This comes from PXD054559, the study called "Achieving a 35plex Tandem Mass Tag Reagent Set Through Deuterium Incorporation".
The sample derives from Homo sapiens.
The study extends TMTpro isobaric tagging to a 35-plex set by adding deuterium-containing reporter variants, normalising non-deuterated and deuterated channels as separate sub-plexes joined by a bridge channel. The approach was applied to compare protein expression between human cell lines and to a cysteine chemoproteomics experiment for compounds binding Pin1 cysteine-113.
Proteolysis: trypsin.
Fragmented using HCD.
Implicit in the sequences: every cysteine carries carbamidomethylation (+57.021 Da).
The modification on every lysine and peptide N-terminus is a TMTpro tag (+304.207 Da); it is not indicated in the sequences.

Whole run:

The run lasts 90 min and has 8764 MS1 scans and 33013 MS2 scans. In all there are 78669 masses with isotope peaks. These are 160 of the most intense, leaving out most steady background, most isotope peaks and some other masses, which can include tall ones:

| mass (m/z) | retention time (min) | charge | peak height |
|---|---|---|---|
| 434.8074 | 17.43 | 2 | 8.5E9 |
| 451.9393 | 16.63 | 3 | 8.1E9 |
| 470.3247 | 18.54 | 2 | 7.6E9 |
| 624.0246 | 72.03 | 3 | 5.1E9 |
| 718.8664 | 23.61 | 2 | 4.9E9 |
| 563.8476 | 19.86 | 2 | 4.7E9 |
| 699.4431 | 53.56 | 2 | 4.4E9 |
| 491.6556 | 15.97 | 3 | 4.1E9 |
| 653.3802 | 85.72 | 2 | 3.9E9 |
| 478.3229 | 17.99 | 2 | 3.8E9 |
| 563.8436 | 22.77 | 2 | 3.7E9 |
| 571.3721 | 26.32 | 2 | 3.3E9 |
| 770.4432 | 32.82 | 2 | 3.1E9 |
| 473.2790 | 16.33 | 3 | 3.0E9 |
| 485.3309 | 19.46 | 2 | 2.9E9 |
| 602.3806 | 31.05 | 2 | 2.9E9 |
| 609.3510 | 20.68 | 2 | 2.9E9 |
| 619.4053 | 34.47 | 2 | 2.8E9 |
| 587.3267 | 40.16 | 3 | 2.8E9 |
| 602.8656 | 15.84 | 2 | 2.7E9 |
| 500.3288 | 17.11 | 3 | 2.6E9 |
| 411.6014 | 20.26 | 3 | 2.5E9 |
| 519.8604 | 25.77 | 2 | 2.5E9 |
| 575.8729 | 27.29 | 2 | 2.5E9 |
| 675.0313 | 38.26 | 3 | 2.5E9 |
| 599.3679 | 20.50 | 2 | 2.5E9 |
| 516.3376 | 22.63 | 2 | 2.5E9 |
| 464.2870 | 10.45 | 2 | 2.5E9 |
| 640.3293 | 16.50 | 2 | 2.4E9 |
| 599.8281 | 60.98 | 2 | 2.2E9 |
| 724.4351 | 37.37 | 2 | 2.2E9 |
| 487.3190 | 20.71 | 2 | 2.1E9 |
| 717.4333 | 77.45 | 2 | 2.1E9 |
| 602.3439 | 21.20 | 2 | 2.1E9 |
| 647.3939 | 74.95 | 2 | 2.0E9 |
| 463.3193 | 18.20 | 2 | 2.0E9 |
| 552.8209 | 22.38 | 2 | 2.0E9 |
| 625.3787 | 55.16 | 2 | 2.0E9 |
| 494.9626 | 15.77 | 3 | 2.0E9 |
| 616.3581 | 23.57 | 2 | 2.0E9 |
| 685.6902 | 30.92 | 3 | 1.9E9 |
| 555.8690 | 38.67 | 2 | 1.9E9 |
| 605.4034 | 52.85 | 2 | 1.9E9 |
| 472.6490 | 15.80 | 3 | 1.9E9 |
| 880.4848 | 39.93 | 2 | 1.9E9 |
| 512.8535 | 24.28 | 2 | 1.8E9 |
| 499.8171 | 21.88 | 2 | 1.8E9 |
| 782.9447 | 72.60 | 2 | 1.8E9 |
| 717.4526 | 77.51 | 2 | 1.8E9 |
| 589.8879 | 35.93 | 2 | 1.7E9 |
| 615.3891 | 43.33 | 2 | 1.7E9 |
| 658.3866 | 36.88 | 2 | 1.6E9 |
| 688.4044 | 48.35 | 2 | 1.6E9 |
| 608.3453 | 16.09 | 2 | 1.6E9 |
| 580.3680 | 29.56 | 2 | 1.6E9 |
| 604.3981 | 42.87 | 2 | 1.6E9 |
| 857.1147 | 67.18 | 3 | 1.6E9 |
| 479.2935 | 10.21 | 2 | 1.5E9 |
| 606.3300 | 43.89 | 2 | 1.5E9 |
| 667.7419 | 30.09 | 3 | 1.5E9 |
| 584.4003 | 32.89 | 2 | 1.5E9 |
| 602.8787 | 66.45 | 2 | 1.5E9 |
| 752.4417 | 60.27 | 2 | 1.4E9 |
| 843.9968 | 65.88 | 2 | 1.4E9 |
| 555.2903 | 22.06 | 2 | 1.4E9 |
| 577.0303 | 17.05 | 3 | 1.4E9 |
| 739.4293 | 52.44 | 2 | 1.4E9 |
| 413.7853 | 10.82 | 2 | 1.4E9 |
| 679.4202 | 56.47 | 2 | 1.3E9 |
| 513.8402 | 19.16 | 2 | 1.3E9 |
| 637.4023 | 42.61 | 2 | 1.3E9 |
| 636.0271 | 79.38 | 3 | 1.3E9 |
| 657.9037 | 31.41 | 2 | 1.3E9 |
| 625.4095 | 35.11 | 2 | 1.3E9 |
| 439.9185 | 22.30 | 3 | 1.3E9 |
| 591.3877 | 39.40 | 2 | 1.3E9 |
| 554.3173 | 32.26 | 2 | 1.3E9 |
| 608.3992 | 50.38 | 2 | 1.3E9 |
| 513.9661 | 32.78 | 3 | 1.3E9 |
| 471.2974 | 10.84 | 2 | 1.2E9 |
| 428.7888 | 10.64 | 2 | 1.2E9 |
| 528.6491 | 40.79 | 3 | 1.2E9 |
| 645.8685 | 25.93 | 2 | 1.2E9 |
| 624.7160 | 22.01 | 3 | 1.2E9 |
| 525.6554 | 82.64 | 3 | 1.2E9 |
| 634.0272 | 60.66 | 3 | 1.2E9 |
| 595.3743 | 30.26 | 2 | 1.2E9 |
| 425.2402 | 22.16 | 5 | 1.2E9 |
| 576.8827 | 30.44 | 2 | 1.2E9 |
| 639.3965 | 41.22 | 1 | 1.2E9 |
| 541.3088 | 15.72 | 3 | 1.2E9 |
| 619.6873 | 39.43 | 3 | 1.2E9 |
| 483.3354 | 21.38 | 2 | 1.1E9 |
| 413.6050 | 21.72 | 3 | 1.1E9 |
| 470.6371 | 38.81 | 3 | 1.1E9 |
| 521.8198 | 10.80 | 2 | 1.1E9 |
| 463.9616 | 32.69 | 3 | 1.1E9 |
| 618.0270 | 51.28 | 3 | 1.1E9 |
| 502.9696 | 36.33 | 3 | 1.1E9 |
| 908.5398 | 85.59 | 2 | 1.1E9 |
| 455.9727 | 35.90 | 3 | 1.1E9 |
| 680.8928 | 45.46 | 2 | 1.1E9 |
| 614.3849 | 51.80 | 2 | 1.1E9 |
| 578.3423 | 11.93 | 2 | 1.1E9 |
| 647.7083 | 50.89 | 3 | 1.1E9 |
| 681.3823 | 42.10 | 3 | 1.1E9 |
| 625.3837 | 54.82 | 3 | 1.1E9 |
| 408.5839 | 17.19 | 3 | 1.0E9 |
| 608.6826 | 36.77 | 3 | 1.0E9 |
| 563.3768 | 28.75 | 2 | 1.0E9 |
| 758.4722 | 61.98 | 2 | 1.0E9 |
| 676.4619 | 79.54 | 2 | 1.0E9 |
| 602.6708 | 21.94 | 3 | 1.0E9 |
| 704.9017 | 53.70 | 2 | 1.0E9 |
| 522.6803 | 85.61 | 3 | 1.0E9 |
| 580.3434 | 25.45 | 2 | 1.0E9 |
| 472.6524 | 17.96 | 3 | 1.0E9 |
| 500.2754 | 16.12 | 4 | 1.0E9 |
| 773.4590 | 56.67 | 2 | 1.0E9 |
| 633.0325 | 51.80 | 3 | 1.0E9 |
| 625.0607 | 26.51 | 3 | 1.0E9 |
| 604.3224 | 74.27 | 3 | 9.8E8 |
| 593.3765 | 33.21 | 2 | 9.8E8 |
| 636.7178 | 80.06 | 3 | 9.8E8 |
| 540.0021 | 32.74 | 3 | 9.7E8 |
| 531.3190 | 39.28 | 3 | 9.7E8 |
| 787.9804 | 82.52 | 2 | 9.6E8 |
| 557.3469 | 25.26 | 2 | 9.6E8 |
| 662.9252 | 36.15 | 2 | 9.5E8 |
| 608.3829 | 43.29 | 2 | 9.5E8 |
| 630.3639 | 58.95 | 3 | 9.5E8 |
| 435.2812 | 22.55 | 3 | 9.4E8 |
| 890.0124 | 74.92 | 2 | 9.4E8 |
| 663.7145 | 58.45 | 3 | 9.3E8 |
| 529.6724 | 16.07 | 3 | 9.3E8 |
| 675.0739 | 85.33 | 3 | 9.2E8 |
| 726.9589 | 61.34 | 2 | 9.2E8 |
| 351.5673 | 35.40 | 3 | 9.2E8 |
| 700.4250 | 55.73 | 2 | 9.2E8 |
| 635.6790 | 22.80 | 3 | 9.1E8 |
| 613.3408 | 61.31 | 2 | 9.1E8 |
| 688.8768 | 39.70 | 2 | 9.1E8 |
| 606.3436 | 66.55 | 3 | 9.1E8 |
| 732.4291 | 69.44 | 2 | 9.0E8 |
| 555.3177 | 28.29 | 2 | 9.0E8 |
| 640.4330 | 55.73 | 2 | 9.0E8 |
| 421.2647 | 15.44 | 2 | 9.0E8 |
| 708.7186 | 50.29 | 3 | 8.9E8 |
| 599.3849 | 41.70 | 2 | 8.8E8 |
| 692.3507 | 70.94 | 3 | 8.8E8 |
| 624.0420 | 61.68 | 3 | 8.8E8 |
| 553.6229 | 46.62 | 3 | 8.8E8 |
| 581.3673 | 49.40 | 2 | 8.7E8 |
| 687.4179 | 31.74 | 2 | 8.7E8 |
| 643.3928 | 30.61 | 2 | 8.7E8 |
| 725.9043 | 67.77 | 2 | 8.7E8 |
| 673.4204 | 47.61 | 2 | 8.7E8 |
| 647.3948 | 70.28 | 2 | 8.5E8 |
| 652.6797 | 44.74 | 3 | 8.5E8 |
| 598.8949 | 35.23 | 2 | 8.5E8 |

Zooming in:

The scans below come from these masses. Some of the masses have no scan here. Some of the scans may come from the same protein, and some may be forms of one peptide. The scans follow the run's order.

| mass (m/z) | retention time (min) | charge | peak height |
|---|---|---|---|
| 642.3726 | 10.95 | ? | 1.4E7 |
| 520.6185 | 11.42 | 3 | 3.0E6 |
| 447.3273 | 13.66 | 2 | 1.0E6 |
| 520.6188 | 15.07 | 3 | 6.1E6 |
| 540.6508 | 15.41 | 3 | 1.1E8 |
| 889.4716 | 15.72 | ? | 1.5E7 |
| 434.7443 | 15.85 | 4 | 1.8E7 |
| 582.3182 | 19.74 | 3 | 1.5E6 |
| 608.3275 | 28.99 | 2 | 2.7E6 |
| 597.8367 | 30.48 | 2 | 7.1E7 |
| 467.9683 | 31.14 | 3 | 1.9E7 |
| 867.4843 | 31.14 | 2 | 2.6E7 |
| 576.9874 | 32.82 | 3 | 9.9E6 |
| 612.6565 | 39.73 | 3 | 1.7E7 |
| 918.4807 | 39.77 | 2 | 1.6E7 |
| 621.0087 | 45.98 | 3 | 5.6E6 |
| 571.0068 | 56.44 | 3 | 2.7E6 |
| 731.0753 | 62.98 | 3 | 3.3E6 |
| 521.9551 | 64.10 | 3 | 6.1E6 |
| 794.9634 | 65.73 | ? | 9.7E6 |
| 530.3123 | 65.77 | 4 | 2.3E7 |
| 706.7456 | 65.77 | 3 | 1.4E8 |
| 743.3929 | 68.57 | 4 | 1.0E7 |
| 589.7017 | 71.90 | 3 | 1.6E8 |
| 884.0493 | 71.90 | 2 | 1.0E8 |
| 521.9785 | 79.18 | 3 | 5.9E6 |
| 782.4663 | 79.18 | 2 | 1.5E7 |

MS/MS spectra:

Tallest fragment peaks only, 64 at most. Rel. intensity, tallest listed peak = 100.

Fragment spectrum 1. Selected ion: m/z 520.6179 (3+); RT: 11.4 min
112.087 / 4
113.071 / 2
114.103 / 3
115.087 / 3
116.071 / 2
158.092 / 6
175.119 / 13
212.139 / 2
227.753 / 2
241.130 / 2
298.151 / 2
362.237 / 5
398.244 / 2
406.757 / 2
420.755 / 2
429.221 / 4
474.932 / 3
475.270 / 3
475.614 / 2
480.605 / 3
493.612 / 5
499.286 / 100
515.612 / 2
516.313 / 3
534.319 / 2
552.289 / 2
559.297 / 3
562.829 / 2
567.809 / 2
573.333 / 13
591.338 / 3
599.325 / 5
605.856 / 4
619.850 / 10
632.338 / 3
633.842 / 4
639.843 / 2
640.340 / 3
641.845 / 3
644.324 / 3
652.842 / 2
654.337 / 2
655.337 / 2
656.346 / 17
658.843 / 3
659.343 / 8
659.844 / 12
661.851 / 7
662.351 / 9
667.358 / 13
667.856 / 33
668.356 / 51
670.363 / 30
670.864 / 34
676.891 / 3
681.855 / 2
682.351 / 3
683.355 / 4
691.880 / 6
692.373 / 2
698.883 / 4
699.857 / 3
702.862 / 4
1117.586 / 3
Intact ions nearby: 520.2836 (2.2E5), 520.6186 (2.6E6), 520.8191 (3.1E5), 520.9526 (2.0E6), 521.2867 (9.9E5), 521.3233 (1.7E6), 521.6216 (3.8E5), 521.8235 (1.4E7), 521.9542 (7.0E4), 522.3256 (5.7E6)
Match: GPGGPR[Methyl]GGLGGGM[Oxidation]R
Probability: 0.40
Other contenders: anything else, probability 0.60
Source protein: Ras GTPase-activating protein-binding protein 1 (G3BP1, Q13283), if the peptide is right
Peak assignments:
- 112.087: imm(R-NH3)
- 158.092: y1-NH3
- 175.119: y1
- 362.237: b1
- 420.755: b6++
- 429.221: y5-CH4SO
- 499.286: precursor-CH4SO+++
- 516.313: b3
- 534.319: b9++
- 562.829: b10++
- 573.333: b4
- 591.338: b11++
- 599.325: y7-CH4SO
- 619.850: b12++
- 656.346: y8-CH4SO

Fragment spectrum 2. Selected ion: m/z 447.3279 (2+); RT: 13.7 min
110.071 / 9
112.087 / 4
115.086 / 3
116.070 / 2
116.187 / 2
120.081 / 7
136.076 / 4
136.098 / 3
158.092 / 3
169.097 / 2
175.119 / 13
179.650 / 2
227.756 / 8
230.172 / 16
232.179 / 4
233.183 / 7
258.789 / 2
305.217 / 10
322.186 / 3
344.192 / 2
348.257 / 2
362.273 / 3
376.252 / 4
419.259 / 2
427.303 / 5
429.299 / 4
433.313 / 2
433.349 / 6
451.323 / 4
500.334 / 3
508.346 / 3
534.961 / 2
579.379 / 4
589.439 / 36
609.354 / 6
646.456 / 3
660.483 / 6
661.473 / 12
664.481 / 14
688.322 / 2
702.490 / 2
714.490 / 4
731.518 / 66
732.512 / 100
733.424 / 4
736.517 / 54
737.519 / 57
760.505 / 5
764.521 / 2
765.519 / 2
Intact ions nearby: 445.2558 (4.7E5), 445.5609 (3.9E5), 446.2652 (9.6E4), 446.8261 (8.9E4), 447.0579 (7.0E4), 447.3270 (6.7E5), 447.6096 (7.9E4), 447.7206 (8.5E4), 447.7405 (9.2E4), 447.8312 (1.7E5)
Match: no confident match

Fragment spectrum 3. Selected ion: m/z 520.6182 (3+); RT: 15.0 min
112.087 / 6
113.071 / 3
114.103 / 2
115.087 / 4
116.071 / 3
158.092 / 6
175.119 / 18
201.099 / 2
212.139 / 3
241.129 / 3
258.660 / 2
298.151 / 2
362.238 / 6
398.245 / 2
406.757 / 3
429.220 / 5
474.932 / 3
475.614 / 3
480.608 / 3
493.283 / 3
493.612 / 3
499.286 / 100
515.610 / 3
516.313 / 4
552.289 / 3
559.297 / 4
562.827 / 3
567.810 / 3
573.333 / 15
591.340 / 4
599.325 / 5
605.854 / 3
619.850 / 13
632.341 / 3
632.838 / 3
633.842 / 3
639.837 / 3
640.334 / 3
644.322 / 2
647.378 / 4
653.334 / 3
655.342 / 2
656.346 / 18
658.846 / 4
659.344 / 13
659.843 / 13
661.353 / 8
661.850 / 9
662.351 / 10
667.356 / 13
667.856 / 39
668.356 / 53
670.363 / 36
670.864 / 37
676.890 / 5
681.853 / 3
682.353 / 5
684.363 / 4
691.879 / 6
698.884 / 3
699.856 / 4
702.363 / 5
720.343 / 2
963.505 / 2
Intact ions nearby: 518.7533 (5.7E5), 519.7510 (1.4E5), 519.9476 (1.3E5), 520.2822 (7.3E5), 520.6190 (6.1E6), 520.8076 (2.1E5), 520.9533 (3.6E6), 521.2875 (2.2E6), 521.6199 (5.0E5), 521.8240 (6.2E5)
Match: GPGGPR[Methyl]GGLGGGM[Oxidation]R
Probability: 0.40
Other contenders: anything else, probability 0.60
Source protein: Ras GTPase-activating protein-binding protein 1 (G3BP1, Q13283), if the peptide is right
Peak assignments:
- 112.087: imm(R-NH3)
- 158.092: y1-NH3
- 175.119: y1
- 362.238: b1
- 429.220: y5-CH4SO
- 499.286: precursor-CH4SO+++
- 516.313: b3
- 562.827: b10++
- 573.333: b4
- 591.340: b11++
- 599.325: y7-CH4SO
- 619.850: b12++
- 656.346: y8-CH4SO
- 684.363: b13-H2O++
- 720.343: y8

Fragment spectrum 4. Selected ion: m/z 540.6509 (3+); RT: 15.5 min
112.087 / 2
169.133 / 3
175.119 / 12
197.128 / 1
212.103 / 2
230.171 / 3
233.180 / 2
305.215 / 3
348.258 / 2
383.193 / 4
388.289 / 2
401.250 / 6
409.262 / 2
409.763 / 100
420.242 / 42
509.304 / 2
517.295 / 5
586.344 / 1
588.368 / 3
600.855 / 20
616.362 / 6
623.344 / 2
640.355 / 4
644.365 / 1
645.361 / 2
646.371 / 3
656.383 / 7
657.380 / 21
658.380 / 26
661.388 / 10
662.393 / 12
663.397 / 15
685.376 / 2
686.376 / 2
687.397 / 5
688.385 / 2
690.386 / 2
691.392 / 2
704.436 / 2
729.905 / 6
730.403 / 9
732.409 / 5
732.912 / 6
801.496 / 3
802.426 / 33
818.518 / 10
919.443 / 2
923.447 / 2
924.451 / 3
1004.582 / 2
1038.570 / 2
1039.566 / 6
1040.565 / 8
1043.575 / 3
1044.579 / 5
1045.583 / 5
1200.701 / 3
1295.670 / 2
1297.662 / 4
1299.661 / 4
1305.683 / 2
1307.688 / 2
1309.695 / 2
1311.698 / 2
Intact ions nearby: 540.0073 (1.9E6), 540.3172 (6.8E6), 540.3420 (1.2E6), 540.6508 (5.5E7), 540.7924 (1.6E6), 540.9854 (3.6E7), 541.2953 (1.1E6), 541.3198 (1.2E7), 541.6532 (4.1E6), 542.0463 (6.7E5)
Match: DPVADPNKR
Probability: 0.99
Source protein: Nicotinamide phosphoribosyltransferase (NAMPT, P43490)
Peak assignments:
- 112.087: imm(R-NH3)
- 169.133: internal PV-CO
- 175.119: y1
- 197.128: internal PV
- 212.103: internal PN
- 305.215: tag ion
- 383.193: internal PVAD
- 401.250: y4-NH3++
- 409.763: y4++
- 420.242: b1
- 517.295: b2
- 588.368: a3
- 600.855: y8++
- 616.362: b3
- 687.397: b4
- 704.436: y3-NH3
- 801.496: y4-NH3
- 802.426: b5
- 818.518: y4
- 1004.582: y6
- 1200.701: y8

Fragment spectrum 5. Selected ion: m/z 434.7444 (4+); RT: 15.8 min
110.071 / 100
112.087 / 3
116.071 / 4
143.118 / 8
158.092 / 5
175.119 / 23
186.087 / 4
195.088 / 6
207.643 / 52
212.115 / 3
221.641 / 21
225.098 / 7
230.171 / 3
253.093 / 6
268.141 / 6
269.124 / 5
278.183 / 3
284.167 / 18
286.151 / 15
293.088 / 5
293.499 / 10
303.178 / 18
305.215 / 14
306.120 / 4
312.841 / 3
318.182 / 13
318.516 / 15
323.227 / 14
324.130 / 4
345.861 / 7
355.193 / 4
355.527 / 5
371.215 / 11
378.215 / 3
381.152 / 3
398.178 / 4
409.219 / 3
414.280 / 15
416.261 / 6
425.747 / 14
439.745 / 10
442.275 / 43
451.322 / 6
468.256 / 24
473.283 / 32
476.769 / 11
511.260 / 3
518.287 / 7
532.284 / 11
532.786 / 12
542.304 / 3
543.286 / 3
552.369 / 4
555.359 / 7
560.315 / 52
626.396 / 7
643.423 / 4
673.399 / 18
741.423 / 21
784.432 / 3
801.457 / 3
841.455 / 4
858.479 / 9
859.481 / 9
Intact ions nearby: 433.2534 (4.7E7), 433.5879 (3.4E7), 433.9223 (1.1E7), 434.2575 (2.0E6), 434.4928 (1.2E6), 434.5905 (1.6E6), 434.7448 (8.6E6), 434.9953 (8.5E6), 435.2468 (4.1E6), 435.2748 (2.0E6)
Match: HLADHGQLSGIQR
Probability: 0.99
Source protein: Small ribosomal subunit protein uS14m (MRPS14, O60783)
Peak assignments:
- 110.071: imm(H)
- 112.087: imm(R-NH3)
- 158.092: y1-NH3
- 175.119: y1
- 186.087: internal GQ
- 195.088: internal HG
- 221.641: b1++
- 225.098: internal DH-CO
- 253.093: internal DH
- 278.183: b2++
- 286.151: y2-NH3
- 293.499: b5+++
- 303.178: y2
- 305.215: tag ion
- 324.130: internal ADH
- 355.193: b7+++
- 355.527: b7+++ iso1
- 371.215: b4++
- 381.152: internal ADHG
- 414.280: a1
- 416.261: y3
- 439.745: b5++
- 442.275: b1
- 468.256: b6++
- 473.283: y4
- 532.284: b7++
- 532.786: b7++ iso1
- 542.304: y5-H2O
- 543.286: y5-NH3
- 555.359: b2
- 560.315: y5
- 626.396: b3
- 673.399: y6
- 741.423: b4
- 784.432: y7-NH3
- 801.457: y7
- 841.455: y8-NH3
- 858.479: y8
- 859.481: y8 iso1

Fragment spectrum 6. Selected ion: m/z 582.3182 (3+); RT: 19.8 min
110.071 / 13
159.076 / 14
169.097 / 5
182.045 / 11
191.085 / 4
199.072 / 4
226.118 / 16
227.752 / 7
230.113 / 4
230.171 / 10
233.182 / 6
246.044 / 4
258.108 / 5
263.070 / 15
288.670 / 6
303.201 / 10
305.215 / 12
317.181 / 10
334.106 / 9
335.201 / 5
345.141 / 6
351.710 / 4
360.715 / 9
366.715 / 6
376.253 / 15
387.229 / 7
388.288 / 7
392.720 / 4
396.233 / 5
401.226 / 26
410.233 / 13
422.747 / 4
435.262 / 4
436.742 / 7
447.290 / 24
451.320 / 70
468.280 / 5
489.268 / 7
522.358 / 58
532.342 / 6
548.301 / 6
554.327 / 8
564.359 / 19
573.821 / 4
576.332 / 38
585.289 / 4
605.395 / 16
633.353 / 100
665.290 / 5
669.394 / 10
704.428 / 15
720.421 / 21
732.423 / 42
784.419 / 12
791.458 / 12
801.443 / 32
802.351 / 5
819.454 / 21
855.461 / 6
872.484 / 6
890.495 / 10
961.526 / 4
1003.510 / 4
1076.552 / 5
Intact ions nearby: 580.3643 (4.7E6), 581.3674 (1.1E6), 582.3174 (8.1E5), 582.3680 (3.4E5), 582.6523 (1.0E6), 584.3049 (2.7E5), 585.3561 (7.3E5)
Match: AAEGVSAADM[Oxidation]AK
Probability: 0.99
Source protein: RNA-binding protein 28 (RBM28, Q9NW13)
Peak assignments:
- 159.076: internal SA
- 230.113: internal SAA
- 258.108: internal AEG
- 263.070: internal DM[Oxidation]
- 303.201: y3-CH4SO++
- 305.215: tag ion
- 334.106: internal ADM[Oxidation]
- 335.201: y3++
- 345.141: internal SAAD
- 376.253: b1
- 447.290: b2
- 451.320: y1
- 522.358: y2
- 576.332: b3
- 605.395: y3-CH4SO
- 633.353: b4
- 669.394: y3
- 704.428: a5
- 720.421: y4-CH4SO
- 732.423: b5
- 784.419: y4
- 791.458: a6
- 801.443: b6-H2O
- 819.454: b6
- 855.461: y5
- 872.484: b7-H2O
- 890.495: b7
- 961.526: b8
- 1076.552: b9

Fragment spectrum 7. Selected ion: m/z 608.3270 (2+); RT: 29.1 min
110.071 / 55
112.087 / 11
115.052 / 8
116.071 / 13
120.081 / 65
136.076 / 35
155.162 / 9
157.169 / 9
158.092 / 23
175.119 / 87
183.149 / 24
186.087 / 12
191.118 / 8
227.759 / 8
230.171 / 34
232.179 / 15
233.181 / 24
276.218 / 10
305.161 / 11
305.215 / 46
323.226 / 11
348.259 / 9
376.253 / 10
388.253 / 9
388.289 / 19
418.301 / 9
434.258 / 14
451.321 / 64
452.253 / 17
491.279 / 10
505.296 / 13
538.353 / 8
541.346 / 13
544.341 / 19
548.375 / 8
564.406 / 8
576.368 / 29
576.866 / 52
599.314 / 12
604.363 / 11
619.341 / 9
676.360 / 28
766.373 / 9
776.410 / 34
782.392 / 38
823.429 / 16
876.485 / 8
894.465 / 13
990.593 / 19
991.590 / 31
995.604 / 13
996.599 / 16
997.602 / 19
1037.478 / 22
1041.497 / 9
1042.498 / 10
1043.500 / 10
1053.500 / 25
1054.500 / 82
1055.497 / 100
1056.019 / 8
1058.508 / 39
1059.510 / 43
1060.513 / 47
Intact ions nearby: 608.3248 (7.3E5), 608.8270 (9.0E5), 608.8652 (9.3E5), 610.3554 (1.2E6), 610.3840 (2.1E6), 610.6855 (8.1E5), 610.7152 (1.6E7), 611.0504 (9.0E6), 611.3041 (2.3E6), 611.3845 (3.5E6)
Match: EGQGFAFR
Probability: 0.98
Source protein: Thyroid transcription factor 1-associated protein 26 (CCDC59, Q9P031)
Peak assignments:
- 112.087: imm(R-NH3)
- 120.081: imm(F)
- 158.092: y1-NH3
- 175.119: y1
- 305.161: y2-NH3
- 305.215: tag ion
- 434.258: b1
- 491.279: b2
- 619.341: b3
- 676.360: b4
- 782.392: y7
- 823.429: b5
- 894.465: b6

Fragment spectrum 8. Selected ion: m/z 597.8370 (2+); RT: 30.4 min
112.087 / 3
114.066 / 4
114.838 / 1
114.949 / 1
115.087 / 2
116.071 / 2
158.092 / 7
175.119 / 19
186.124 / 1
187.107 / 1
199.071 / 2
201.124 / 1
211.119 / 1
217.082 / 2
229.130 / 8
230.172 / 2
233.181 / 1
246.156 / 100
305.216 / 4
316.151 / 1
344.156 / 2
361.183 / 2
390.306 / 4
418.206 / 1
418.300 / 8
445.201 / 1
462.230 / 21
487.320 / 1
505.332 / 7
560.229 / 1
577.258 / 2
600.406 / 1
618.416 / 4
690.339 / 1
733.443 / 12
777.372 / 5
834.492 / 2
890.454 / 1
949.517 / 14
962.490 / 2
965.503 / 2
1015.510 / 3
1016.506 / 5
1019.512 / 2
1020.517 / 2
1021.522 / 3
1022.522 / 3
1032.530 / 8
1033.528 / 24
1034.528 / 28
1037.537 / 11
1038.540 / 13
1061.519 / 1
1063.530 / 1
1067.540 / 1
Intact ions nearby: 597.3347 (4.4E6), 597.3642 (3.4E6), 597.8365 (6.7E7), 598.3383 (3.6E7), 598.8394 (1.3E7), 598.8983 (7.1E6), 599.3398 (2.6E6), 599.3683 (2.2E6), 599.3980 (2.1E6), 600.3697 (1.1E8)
Match: LSLDTDAR
Probability: 0.99
Source protein: SAFB-like transcription modulator (SLTM, Q9NWH9)
Peak assignments:
- 112.087: imm(R-NH3)
- 158.092: y1-NH3
- 175.119: y1
- 199.071: internal DT-H2O
- 201.124: internal SL
- 217.082: internal DT
- 229.130: y2-NH3
- 246.156: y2
- 305.216: tag ion
- 316.151: internal SLD
- 344.156: y3-NH3
- 361.183: y3
- 390.306: a1
- 418.300: b1
- 445.201: y4-NH3
- 462.230: y4
- 487.320: b2-H2O
- 505.332: b2
- 560.229: y5-NH3
- 577.258: y5
- 600.406: b3-H2O
- 618.416: b3
- 690.339: y6
- 733.443: b4
- 777.372: y7
- 834.492: b5
- 949.517: b6

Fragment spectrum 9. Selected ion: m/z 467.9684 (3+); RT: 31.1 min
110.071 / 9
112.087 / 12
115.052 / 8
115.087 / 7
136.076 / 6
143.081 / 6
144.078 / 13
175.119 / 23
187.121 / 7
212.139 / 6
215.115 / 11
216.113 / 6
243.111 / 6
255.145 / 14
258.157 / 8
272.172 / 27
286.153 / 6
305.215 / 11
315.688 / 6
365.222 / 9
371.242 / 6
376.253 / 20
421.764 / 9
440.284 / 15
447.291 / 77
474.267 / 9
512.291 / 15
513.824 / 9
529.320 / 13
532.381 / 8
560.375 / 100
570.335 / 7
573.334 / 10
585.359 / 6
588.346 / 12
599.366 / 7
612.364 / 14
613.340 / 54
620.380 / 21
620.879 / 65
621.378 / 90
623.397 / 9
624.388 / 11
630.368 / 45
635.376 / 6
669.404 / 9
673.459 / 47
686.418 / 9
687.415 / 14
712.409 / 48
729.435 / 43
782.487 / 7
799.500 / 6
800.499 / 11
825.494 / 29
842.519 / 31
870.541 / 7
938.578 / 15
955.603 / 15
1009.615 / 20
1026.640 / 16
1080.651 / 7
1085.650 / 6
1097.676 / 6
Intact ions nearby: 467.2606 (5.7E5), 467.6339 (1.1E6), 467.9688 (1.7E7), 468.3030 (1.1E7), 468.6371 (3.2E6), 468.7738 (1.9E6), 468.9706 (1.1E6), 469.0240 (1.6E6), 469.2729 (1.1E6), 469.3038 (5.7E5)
Match: AALLVTTRPR
Probability: 0.99
Source protein: NACHT, LRR and PYD domains-containing protein 2 (NLRP2, Q9NX02) (or a close relative)
Peak assignments:
- 112.087: imm(R-NH3)
- 175.119: y1
- 255.145: y2-NH3
- 258.157: internal TR
- 272.172: y2
- 305.215: tag ion
- 315.688: y5++
- 365.222: y6++
- 376.253: b1
- 421.764: y7++
- 447.291: b2
- 512.291: y4-NH3
- 513.824: y9++
- 529.320: y4
- 532.381: a3
- 560.375: b3
- 613.340: y5-NH3
- 630.368: y5
- 673.459: b4
- 712.409: y6-NH3
- 729.435: y6
- 825.494: y7-NH3
- 842.519: y7
- 938.578: y8-NH3
- 955.603: y8
- 1009.615: y9-NH3
- 1026.640: y9

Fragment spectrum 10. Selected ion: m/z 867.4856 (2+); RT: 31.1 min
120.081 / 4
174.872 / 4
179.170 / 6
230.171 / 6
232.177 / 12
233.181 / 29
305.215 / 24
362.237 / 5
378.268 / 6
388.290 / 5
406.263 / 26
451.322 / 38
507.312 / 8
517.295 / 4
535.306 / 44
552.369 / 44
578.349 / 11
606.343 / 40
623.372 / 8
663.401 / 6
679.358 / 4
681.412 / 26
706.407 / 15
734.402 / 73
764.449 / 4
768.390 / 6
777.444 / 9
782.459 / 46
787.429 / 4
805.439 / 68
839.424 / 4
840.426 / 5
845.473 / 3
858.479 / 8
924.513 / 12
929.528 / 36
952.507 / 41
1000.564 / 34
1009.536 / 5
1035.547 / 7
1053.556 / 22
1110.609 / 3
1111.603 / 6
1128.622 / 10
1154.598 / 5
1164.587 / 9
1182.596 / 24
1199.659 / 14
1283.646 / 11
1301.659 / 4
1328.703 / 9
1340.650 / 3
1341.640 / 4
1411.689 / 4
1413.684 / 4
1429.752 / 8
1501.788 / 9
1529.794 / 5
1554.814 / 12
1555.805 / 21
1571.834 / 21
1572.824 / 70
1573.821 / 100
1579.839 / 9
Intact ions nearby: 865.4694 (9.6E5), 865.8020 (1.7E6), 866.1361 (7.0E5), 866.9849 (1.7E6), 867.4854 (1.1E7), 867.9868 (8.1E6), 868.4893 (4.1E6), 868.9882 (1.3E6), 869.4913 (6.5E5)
Match: TEAQAFTETK
Probability: 0.99
Source protein: NACHT, LRR and PYD domains-containing protein 2 (NLRP2, Q9NX02)
Peak assignments:
- 120.081: imm(F)
- 305.215: tag ion
- 378.268: a1
- 406.263: b1
- 451.322: y1
- 507.312: a2
- 517.295: b2-H2O
- 535.306: b2
- 552.369: y2
- 578.349: a3
- 606.343: b3
- 663.401: y3-H2O
- 681.412: y3
- 706.407: a4
- 734.402: b4
- 764.449: y4-H2O
- 777.444: a5
- 782.459: y4
- 787.429: b5-H2O
- 805.439: b5
- 858.479: precursor-H2O++
- 924.513: a6
- 929.528: y5
- 952.507: b6
- 1000.564: y6
- 1035.547: b7-H2O
- 1053.556: b7
- 1110.609: y7-H2O
- 1111.603: y7-NH3
- 1128.622: y7
- 1154.598: a8
- 1164.587: b8-H2O
- 1182.596: b8
- 1199.659: y8
- 1283.646: b9
- 1328.703: y9

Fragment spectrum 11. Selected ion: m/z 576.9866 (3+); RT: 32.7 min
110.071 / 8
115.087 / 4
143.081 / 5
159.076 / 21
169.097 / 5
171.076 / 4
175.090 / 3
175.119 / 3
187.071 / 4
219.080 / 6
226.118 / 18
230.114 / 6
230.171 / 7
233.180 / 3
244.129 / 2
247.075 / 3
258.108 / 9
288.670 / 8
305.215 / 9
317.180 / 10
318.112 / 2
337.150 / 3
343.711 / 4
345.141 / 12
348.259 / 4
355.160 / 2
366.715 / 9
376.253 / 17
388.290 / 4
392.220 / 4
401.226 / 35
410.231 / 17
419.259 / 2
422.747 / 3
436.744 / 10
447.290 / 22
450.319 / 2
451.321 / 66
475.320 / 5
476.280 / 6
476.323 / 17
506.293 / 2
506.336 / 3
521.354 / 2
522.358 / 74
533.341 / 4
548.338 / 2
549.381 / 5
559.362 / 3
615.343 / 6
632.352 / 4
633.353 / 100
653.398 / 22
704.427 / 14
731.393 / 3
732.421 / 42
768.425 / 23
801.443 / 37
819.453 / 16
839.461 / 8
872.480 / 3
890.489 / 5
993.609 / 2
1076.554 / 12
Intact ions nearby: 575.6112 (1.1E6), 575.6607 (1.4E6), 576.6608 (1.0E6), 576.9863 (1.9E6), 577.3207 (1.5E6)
Relative to scan 6, this peptide measures about 15.99 Da lighter. The peaks in common include that scan's b2, b4, b5, b6, b7, b9, y1 and y2. Moved by the same mass: that scan's y3 to 653.398, y4 to 768.425, y5 to 839.461.
Match: AAEGVSAADMAK
Probability: 0.99
Source protein: RNA-binding protein 28 (RBM28, Q9NW13)
Peak assignments:
- 115.087: internal AA-CO
- 143.081: internal AA
- 159.076: internal SA
- 187.071: internal EG
- 219.080: internal DM-CO
- 226.118: internal GVS-H2O
- 230.114: internal SAA
- 244.129: internal GVS
- 247.075: internal DM
- 258.108: internal AEG
- 305.215: tag ion
- 318.112: internal ADM
- 345.141: internal SAAD
- 348.259: a1
- 376.253: b1
- 447.290: b2
- 451.321: y1
- 522.358: y2
- 548.338: a3
- 615.343: b4-H2O
- 633.353: b4
- 653.398: y3
- 704.427: a5
- 732.421: b5
- 768.425: y4
- 801.443: b6-H2O
- 819.453: b6
- 839.461: y5
- 872.480: b7-H2O
- 890.489: b7
- 1076.554: b9

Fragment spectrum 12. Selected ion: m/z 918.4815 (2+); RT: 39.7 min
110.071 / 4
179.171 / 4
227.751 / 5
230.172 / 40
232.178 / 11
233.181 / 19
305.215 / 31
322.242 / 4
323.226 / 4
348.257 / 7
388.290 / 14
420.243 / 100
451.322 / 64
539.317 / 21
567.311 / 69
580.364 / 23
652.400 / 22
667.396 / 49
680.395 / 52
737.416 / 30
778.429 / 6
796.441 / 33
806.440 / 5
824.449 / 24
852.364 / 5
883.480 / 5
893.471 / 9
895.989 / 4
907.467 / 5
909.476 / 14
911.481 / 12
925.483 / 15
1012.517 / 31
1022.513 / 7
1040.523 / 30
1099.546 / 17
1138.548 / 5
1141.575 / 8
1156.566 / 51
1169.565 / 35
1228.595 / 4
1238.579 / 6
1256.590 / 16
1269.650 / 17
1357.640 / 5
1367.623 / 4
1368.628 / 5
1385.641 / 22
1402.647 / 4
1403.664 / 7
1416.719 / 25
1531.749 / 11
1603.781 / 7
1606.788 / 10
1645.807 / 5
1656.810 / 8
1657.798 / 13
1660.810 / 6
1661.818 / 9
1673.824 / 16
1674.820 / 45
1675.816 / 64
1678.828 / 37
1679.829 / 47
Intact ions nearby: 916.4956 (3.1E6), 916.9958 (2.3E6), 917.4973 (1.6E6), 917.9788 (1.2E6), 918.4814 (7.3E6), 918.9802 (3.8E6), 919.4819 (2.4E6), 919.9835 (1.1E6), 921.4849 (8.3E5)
Match: DFLGSSEESEK
Probability: 0.99
Source protein: Lethal(2) giant larvae protein homolog 1 (LLGL1, Q15334)
Peak assignments:
- 305.215: tag ion
- 420.243: b1
- 451.322: y1
- 539.317: a2
- 567.311: b2
- 580.364: y2
- 652.400: a3
- 667.396: y3
- 680.395: b3
- 737.416: b4
- 778.429: y4-H2O
- 796.441: y4
- 806.440: b5-H2O
- 824.449: b5
- 883.480: a6
- 893.471: b6-H2O
- 907.467: y5-H2O
- 909.476: precursor-H2O++
- 911.481: b6
- 925.483: y5
- 1012.517: y6
- 1022.513: b7-H2O
- 1040.523: b7
- 1099.546: y7
- 1138.548: y8-H2O
- 1141.575: a8
- 1156.566: y8
- 1169.565: b8
- 1228.595: a9
- 1238.579: b9-H2O
- 1256.590: b9
- 1269.650: y9
- 1357.640: a10
- 1367.623: b10-H2O
- 1368.628: b10-H2O iso1
- 1385.641: b10
- 1416.719: y10

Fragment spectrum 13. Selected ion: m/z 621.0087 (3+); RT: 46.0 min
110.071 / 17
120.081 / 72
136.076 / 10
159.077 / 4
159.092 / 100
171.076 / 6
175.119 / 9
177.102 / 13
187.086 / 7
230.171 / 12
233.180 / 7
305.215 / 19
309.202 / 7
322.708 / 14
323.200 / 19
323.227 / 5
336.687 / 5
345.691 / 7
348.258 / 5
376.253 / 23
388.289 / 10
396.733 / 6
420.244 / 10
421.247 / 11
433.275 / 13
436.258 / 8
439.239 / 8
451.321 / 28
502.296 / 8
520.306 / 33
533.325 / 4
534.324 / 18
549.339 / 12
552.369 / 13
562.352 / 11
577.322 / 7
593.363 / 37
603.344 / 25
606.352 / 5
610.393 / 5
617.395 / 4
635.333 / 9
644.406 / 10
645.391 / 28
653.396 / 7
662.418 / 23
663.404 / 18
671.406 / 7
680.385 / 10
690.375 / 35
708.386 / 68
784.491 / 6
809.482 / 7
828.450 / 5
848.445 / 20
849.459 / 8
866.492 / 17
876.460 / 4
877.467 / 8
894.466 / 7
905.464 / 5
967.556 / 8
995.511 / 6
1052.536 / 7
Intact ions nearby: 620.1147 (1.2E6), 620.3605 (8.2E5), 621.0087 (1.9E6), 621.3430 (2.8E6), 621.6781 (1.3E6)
Match: AGSTSWTGFQT[Dehydrated]K
Probability: 0.30
Other contenders: anything else, probability 0.70
Source protein: RNA-binding protein 28 (RBM28, Q9NW13), if the peptide is right
Peak assignments:
- 120.081: imm(F)
- 159.077: internal TG
- 159.092: imm(W)
- 305.215: tag ion
- 322.708: y3-H2O++
- 323.200: y3-NH3++
- 348.258: a1
- 376.253: b1
- 396.733: y4-NH3++
- 433.275: b2
- 451.321: y1
- 502.296: b3-H2O
- 520.306: b3
- 577.322: y7++
- 603.344: b4-H2O
- 644.406: y3-H2O
- 645.391: y3-NH3
- 662.418: y3
- 690.375: b5-H2O
- 708.386: b5
- 809.482: y4
- 876.460: b6-H2O
- 894.466: b6
- 967.556: y6
- 995.511: b7
- 1052.536: b8

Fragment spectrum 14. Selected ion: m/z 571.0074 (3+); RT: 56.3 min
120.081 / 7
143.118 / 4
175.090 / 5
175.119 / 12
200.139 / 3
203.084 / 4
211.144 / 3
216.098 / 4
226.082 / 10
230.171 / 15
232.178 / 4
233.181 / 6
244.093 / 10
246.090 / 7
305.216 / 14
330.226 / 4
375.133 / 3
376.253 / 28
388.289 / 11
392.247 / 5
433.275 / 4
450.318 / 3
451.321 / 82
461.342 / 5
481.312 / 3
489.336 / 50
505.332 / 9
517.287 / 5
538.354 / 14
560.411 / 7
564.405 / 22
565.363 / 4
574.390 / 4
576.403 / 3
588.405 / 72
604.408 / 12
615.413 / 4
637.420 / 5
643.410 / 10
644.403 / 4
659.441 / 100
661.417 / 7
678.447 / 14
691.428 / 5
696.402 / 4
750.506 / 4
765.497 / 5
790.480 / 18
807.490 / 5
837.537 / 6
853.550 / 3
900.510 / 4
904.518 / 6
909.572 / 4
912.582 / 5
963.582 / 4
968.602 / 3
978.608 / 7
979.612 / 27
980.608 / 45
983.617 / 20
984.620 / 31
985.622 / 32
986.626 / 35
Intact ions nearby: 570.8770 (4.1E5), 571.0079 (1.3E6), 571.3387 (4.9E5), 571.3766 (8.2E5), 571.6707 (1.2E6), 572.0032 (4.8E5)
Match: ALVAMNENLK
Probability: 0.99
Source protein: Coiled-coil domain-containing protein 93 (CCDC93, Q567U6)
Peak assignments:
- 175.090: internal AM-CO
- 203.084: internal AM
- 216.098: internal NE-CO
- 226.082: internal NE-H2O
- 244.093: internal NE
- 246.090: internal MN
- 305.216: tag ion
- 375.133: internal MNE
- 376.253: b1
- 451.321: y1
- 461.342: a2
- 489.336: b2
- 560.411: a3
- 564.405: y2
- 588.405: b3
- 659.441: b4
- 661.417: y3-NH3
- 678.447: y3
- 790.480: b5
- 807.490: y4
- 904.518: b6

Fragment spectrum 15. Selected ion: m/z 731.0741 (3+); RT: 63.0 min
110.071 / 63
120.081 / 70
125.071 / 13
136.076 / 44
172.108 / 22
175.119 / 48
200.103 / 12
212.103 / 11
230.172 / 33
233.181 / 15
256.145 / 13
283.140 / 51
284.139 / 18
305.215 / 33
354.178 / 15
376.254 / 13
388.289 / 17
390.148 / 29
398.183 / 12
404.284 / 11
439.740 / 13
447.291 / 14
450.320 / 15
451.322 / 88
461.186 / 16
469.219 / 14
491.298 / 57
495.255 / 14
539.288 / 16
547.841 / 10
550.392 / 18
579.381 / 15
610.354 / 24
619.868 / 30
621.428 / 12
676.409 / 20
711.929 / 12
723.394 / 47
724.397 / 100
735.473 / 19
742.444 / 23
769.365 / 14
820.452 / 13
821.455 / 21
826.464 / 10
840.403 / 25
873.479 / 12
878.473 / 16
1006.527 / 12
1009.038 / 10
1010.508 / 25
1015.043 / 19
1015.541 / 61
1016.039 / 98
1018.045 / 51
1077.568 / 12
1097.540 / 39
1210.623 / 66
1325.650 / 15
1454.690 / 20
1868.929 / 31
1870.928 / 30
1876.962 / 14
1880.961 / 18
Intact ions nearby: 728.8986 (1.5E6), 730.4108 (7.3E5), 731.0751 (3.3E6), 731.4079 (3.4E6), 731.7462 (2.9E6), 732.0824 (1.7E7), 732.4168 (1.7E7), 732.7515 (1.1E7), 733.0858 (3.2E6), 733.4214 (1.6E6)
Match: KEDISGIASCVFTR
Probability: 0.99
Source protein: Lethal(2) giant larvae protein homolog 1 (LLGL1, Q15334)
Peak assignments:
- 120.081: imm(F)
- 175.119: y1
- 305.215: tag ion
- 491.298: b3++
- 547.841: b4++
- 619.868: b6++
- 676.409: b7++
- 711.929: b8++
- 769.365: y6
- 840.403: y7
- 1009.038: b13++
- 1010.508: y9
- 1097.540: y10
- 1210.623: y11
- 1325.650: y12
- 1454.690: y13

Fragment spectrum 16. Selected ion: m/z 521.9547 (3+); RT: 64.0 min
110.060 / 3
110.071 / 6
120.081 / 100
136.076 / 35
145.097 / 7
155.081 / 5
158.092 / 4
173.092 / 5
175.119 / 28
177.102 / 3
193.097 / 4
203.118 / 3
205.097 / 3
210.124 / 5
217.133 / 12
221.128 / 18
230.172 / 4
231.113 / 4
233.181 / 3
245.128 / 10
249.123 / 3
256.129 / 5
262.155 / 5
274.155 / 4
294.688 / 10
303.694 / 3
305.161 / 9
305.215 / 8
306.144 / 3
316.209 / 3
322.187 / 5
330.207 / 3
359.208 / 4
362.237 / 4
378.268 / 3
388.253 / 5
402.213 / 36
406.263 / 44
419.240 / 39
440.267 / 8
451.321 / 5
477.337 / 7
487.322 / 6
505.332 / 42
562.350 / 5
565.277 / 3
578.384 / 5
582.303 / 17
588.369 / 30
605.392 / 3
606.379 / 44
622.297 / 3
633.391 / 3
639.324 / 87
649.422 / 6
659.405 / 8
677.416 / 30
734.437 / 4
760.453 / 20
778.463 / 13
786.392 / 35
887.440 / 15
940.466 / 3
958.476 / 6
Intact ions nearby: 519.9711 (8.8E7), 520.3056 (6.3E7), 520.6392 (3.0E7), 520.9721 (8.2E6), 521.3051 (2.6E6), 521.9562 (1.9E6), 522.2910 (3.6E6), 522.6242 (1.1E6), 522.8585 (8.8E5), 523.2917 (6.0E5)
Match: TVTATFGYPFR
Probability: 0.99
Source protein: Synaptophysin-like protein 1 (SYPL1, Q16563)
Peak assignments:
- 120.081: imm(F)
- 136.076: imm(Y)
- 145.097: internal TA-CO
- 155.081: internal TA-H2O
- 158.092: y1-NH3
- 173.092: internal TA
- 175.119: y1
- 177.102: internal FG-CO
- 205.097: internal FG
- 210.124: y3++
- 217.133: internal PF-CO
- 221.128: internal TF-CO
- 231.113: internal TF-H2O
- 245.128: internal PF
- 249.123: internal TF
- 305.161: y2-NH3
- 305.215: tag ion
- 306.144: internal TFG
- 322.187: y2
- 378.268: a1
- 402.213: y3-NH3
- 406.263: b1
- 419.240: y3
- 477.337: a2
- 487.322: b2-H2O
- 505.332: b2
- 565.277: y4-NH3
- 578.384: a3
- 582.303: y4
- 588.369: b3-H2O
- 606.379: b3
- 622.297: y5-NH3
- 639.324: y5
- 649.422: a4
- 659.405: b4-H2O
- 677.416: b4
- 760.453: b5-H2O
- 778.463: b5
- 786.392: y6
- 887.440: y7
- 940.466: y8-H2O
- 958.476: y8

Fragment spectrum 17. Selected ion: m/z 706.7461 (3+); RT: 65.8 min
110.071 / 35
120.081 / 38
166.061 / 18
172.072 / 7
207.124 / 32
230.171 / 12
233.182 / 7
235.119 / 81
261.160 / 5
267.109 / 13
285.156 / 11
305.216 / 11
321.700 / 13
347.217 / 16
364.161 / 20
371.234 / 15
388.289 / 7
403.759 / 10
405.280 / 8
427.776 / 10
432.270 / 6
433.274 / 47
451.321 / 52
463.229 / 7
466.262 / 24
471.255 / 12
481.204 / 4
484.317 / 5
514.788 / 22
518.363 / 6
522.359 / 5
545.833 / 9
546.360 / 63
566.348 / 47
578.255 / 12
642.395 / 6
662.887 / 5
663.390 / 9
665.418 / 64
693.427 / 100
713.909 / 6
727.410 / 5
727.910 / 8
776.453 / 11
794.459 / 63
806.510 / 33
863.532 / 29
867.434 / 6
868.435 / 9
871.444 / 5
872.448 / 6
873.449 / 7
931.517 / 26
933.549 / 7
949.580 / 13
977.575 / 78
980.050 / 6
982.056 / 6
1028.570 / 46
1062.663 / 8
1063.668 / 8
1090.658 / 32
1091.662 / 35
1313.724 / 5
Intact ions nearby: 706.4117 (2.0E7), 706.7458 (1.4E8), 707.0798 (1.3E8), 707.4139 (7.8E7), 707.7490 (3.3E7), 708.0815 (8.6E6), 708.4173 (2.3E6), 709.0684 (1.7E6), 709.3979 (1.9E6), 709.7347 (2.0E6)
Match: QLFIGNLPHEVDK
Probability: 0.99
Source protein: Ras GTPase-activating protein-binding protein 1 (G3BP1, Q13283)
Peak assignments:
- 110.071: imm(H)
- 120.081: imm(F)
- 172.072: internal GN
- 207.124: internal PH-CO
- 235.119: internal PH
- 261.160: internal LF
- 267.109: internal HE
- 285.156: internal IGN
- 305.216: tag ion
- 364.161: internal PHE
- 405.280: a1
- 433.274: b1
- 451.321: y1
- 463.229: internal PHEV
- 466.262: y5++
- 481.204: internal HEVD
- 514.788: y6++
- 518.363: a2
- 546.360: b2
- 566.348: y2
- 578.255: internal PHEVD
- 662.887: b9++
- 665.418: y3
- 693.427: b3
- 727.410: b10++
- 727.910: b10++ iso1
- 776.453: y4-H2O
- 794.459: y4
- 806.510: b4
- 863.532: b5
- 931.517: y5
- 949.580: a6
- 977.575: b6
- 1028.570: y6
- 1062.663: a7
- 1063.668: a7 iso1
- 1090.658: b7
- 1091.662: b7 iso1

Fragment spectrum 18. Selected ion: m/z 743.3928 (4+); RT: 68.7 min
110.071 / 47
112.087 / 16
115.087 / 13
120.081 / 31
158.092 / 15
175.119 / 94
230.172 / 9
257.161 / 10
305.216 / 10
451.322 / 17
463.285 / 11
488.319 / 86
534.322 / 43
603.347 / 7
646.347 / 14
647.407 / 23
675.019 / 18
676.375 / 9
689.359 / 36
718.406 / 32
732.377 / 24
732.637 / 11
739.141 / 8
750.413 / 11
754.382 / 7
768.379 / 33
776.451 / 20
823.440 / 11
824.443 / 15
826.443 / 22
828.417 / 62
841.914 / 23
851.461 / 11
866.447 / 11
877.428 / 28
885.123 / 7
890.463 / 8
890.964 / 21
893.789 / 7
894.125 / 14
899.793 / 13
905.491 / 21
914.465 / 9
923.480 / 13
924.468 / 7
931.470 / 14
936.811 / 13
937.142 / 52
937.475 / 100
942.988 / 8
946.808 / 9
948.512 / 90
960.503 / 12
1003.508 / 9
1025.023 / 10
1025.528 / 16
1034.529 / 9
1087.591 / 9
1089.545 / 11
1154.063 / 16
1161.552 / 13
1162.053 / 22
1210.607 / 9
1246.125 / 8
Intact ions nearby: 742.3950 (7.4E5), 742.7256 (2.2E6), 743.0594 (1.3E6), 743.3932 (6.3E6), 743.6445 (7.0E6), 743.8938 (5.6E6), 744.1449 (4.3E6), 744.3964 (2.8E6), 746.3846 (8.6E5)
Match: SAAIEEERESEFALRPTFDLTVR
Probability: 0.99
Source protein: E3 ISG15--protein ligase HERC5 (HERC5, Q9UII4)
Peak assignments:
- 112.087: imm(R-NH3)
- 120.081: imm(F)
- 158.092: y1-NH3
- 175.119: y1
- 257.161: y2-NH3
- 305.216: tag ion
- 463.285: b2
- 488.319: y4
- 534.322: b3
- 603.347: y5
- 646.347: y16+++
- 647.407: b4
- 675.019: b15+++
- 689.359: y17+++
- 718.406: y12++
- 732.377: y18+++
- 739.141: precursor-NH3++++
- 750.413: y6
- 768.379: b11++
- 776.451: b5
- 826.443: y14++
- 828.417: b19+++
- 841.914: b12++
- 851.461: y7
- 877.428: b13++
- 890.964: y15++
- 899.793: b21+++
- 905.491: b6
- 948.512: y8
- 960.503: y16-NH3++
- 1003.508: b15-NH3++
- 1025.023: y17-NH3++
- 1025.528: y17-NH3++ iso1
- 1034.529: b7
- 1087.591: y9-NH3
- 1089.545: y18-NH3++
- 1154.063: y19-NH3++
- 1210.607: y20-NH3++
- 1246.125: y21-NH3++

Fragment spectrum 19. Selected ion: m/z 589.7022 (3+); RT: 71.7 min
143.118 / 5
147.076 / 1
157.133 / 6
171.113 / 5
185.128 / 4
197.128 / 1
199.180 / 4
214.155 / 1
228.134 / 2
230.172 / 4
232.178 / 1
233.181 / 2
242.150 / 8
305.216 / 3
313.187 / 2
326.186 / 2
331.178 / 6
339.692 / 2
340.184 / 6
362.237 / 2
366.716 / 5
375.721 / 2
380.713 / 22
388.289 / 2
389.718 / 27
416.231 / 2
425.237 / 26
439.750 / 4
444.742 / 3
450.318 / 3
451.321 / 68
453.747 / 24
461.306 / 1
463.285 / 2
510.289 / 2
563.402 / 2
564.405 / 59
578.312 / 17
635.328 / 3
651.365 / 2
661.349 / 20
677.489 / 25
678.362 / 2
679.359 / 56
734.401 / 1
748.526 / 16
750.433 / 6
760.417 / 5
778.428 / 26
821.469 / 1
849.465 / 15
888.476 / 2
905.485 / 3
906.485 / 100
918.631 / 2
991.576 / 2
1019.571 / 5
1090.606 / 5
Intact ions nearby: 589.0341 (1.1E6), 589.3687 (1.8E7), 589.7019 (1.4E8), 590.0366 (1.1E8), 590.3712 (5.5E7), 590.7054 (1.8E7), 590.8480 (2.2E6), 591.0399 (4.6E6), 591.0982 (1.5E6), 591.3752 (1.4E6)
Match: GTDTVAGLALIK
Probability: 0.99
Source protein: Nicotinamide phosphoribosyltransferase (NAMPT, P43490)
Peak assignments:
- 143.118: internal VA-CO
- 157.133: internal LA-CO
- 171.113: internal VA
- 185.128: internal LA
- 228.134: internal VAG
- 242.150: internal AGL
- 305.216: tag ion
- 313.187: internal AGLA
- 362.237: b1
- 451.321: y1
- 463.285: b2
- 564.405: y2
- 578.312: b3
- 651.365: a4
- 661.349: b4-H2O
- 677.489: y3
- 679.359: b4
- 748.526: y4
- 750.433: a5
- 760.417: b5-H2O
- 778.428: b5
- 821.469: a6
- 849.465: b6
- 888.476: b7-H2O
- 906.485: b7
- 918.631: y6
- 991.576: a8
- 1019.571: b8
- 1090.606: b9

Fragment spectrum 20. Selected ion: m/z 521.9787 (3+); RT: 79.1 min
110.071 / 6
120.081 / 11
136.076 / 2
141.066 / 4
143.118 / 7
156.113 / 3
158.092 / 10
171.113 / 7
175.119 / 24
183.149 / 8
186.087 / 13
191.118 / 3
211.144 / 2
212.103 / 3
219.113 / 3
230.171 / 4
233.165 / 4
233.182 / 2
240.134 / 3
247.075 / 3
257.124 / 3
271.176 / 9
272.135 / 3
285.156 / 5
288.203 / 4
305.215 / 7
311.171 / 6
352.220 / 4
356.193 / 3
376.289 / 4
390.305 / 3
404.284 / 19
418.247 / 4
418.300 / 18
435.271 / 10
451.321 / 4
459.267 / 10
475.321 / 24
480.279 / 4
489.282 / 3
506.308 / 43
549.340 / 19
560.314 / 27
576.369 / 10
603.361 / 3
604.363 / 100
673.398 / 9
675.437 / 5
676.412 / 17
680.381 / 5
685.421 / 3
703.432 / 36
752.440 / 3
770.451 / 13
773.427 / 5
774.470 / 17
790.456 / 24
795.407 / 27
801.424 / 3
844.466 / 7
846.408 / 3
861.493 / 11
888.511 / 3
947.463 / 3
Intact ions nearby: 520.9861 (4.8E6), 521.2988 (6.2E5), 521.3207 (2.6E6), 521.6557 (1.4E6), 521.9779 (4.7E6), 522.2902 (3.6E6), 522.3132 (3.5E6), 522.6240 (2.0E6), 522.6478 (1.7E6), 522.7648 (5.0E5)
Match: VAEVANAVAFIR
Probability: 0.99
Source protein: ATP-binding cassette sub-family B member 10, mitochondrial (ABCB10, Q9NRK6)
Peak assignments:
- 120.081: imm(F)
- 143.118: internal VA-CO
- 158.092: y1-NH3
- 171.113: internal VA
- 175.119: y1
- 186.087: internal AN
- 191.118: internal AF-CO
- 219.113: internal AF
- 257.124: internal ANA
- 271.176: y2-NH3
- 285.156: internal VAN
- 288.203: y2
- 305.215: tag ion
- 356.193: internal VANA
- 376.289: a1
- 404.284: b1
- 418.247: y3-NH3
- 435.271: y3
- 475.321: b2
- 489.282: y4-NH3
- 506.308: y4
- 576.369: a3
- 604.363: b3
- 675.437: a4
- 676.412: y6
- 685.421: b4-H2O
- 703.432: b4
- 773.427: y7-NH3
- 774.470: b5
- 790.456: y7
- 844.466: y8-NH3
- 861.493: y8
- 888.511: b6

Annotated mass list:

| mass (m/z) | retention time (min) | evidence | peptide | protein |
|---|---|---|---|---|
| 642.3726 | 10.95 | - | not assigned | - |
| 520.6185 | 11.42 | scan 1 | GPGGPR[Methyl]GGLGGGM[Oxidation]R (only a guess) | G3BP1, if the peptide is right |
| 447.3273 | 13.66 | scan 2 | not assigned | - |
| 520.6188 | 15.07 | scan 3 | GPGGPR[Methyl]GGLGGGM[Oxidation]R (only a guess) | G3BP1, if the peptide is right |
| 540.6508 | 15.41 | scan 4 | DPVADPNKR | NAMPT |
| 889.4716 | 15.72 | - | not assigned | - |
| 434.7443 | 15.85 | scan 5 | HLADHGQLSGIQR | MRPS14 |
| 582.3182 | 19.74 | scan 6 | AAEGVSAADM[Oxidation]AK | RBM28 |
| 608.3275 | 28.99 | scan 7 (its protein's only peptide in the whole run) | EGQGFAFR | CCDC59 (rests on one peptide) |
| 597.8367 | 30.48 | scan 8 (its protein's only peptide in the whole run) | LSLDTDAR | SLTM (rests on one peptide) |
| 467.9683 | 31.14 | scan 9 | AALLVTTRPR | NLRP2 (or a close relative) |
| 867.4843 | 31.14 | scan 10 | TEAQAFTETK | NLRP2 |
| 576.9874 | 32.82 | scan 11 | AAEGVSAADMAK | RBM28 |
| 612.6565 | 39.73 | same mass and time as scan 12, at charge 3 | DFLGSSEESEK | LLGL1 |
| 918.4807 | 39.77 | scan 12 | DFLGSSEESEK | LLGL1 |
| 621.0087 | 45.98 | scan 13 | AGSTSWTGFQT[Dehydrated]K (only a guess) | RBM28, if the peptide is right |
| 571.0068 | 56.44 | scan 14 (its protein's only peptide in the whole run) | ALVAMNENLK | CCDC93 (rests on one peptide) |
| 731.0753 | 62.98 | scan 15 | KEDISGIASCVFTR | LLGL1 |
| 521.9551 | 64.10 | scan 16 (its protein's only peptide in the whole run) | TVTATFGYPFR | SYPL1 (rests on one peptide) |
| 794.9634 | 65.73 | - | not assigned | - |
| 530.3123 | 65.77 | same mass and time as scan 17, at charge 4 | QLFIGNLPHEVDK | G3BP1 |
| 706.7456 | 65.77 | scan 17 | QLFIGNLPHEVDK | G3BP1 |
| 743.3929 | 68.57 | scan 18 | SAAIEEERESEFALRPTFDLTVR | HERC5 |
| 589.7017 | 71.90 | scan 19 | GTDTVAGLALIK | NAMPT |
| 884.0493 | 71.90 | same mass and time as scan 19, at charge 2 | GTDTVAGLALIK | NAMPT |
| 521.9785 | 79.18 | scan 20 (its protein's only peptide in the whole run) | VAEVANAVAFIR | ABCB10 (rests on one peptide) |
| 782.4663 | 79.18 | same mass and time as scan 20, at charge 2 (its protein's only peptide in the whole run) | VAEVANAVAFIR | ABCB10 (rests on one peptide) |

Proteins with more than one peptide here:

- Scans 4 and 19: 2 peptides of Nicotinamide phosphoribosyltransferase (NAMPT, P43490). These scans cover residues 217-228 and 416-424 of its 491 residues.
- Scans 9 and 10: 2 peptides of NACHT, LRR and PYD domains-containing protein 2 (NLRP2, Q9NX02). These scans cover residues 129-138 and 330-339 of its 1062 residues. 1 of the peptides could also come from a close relative.
- Scans 12 and 15: 2 peptides of Lethal(2) giant larvae protein homolog 1 (LLGL1, Q15334). These scans cover residues 906-919 and 1036-1046 of its 1064 residues.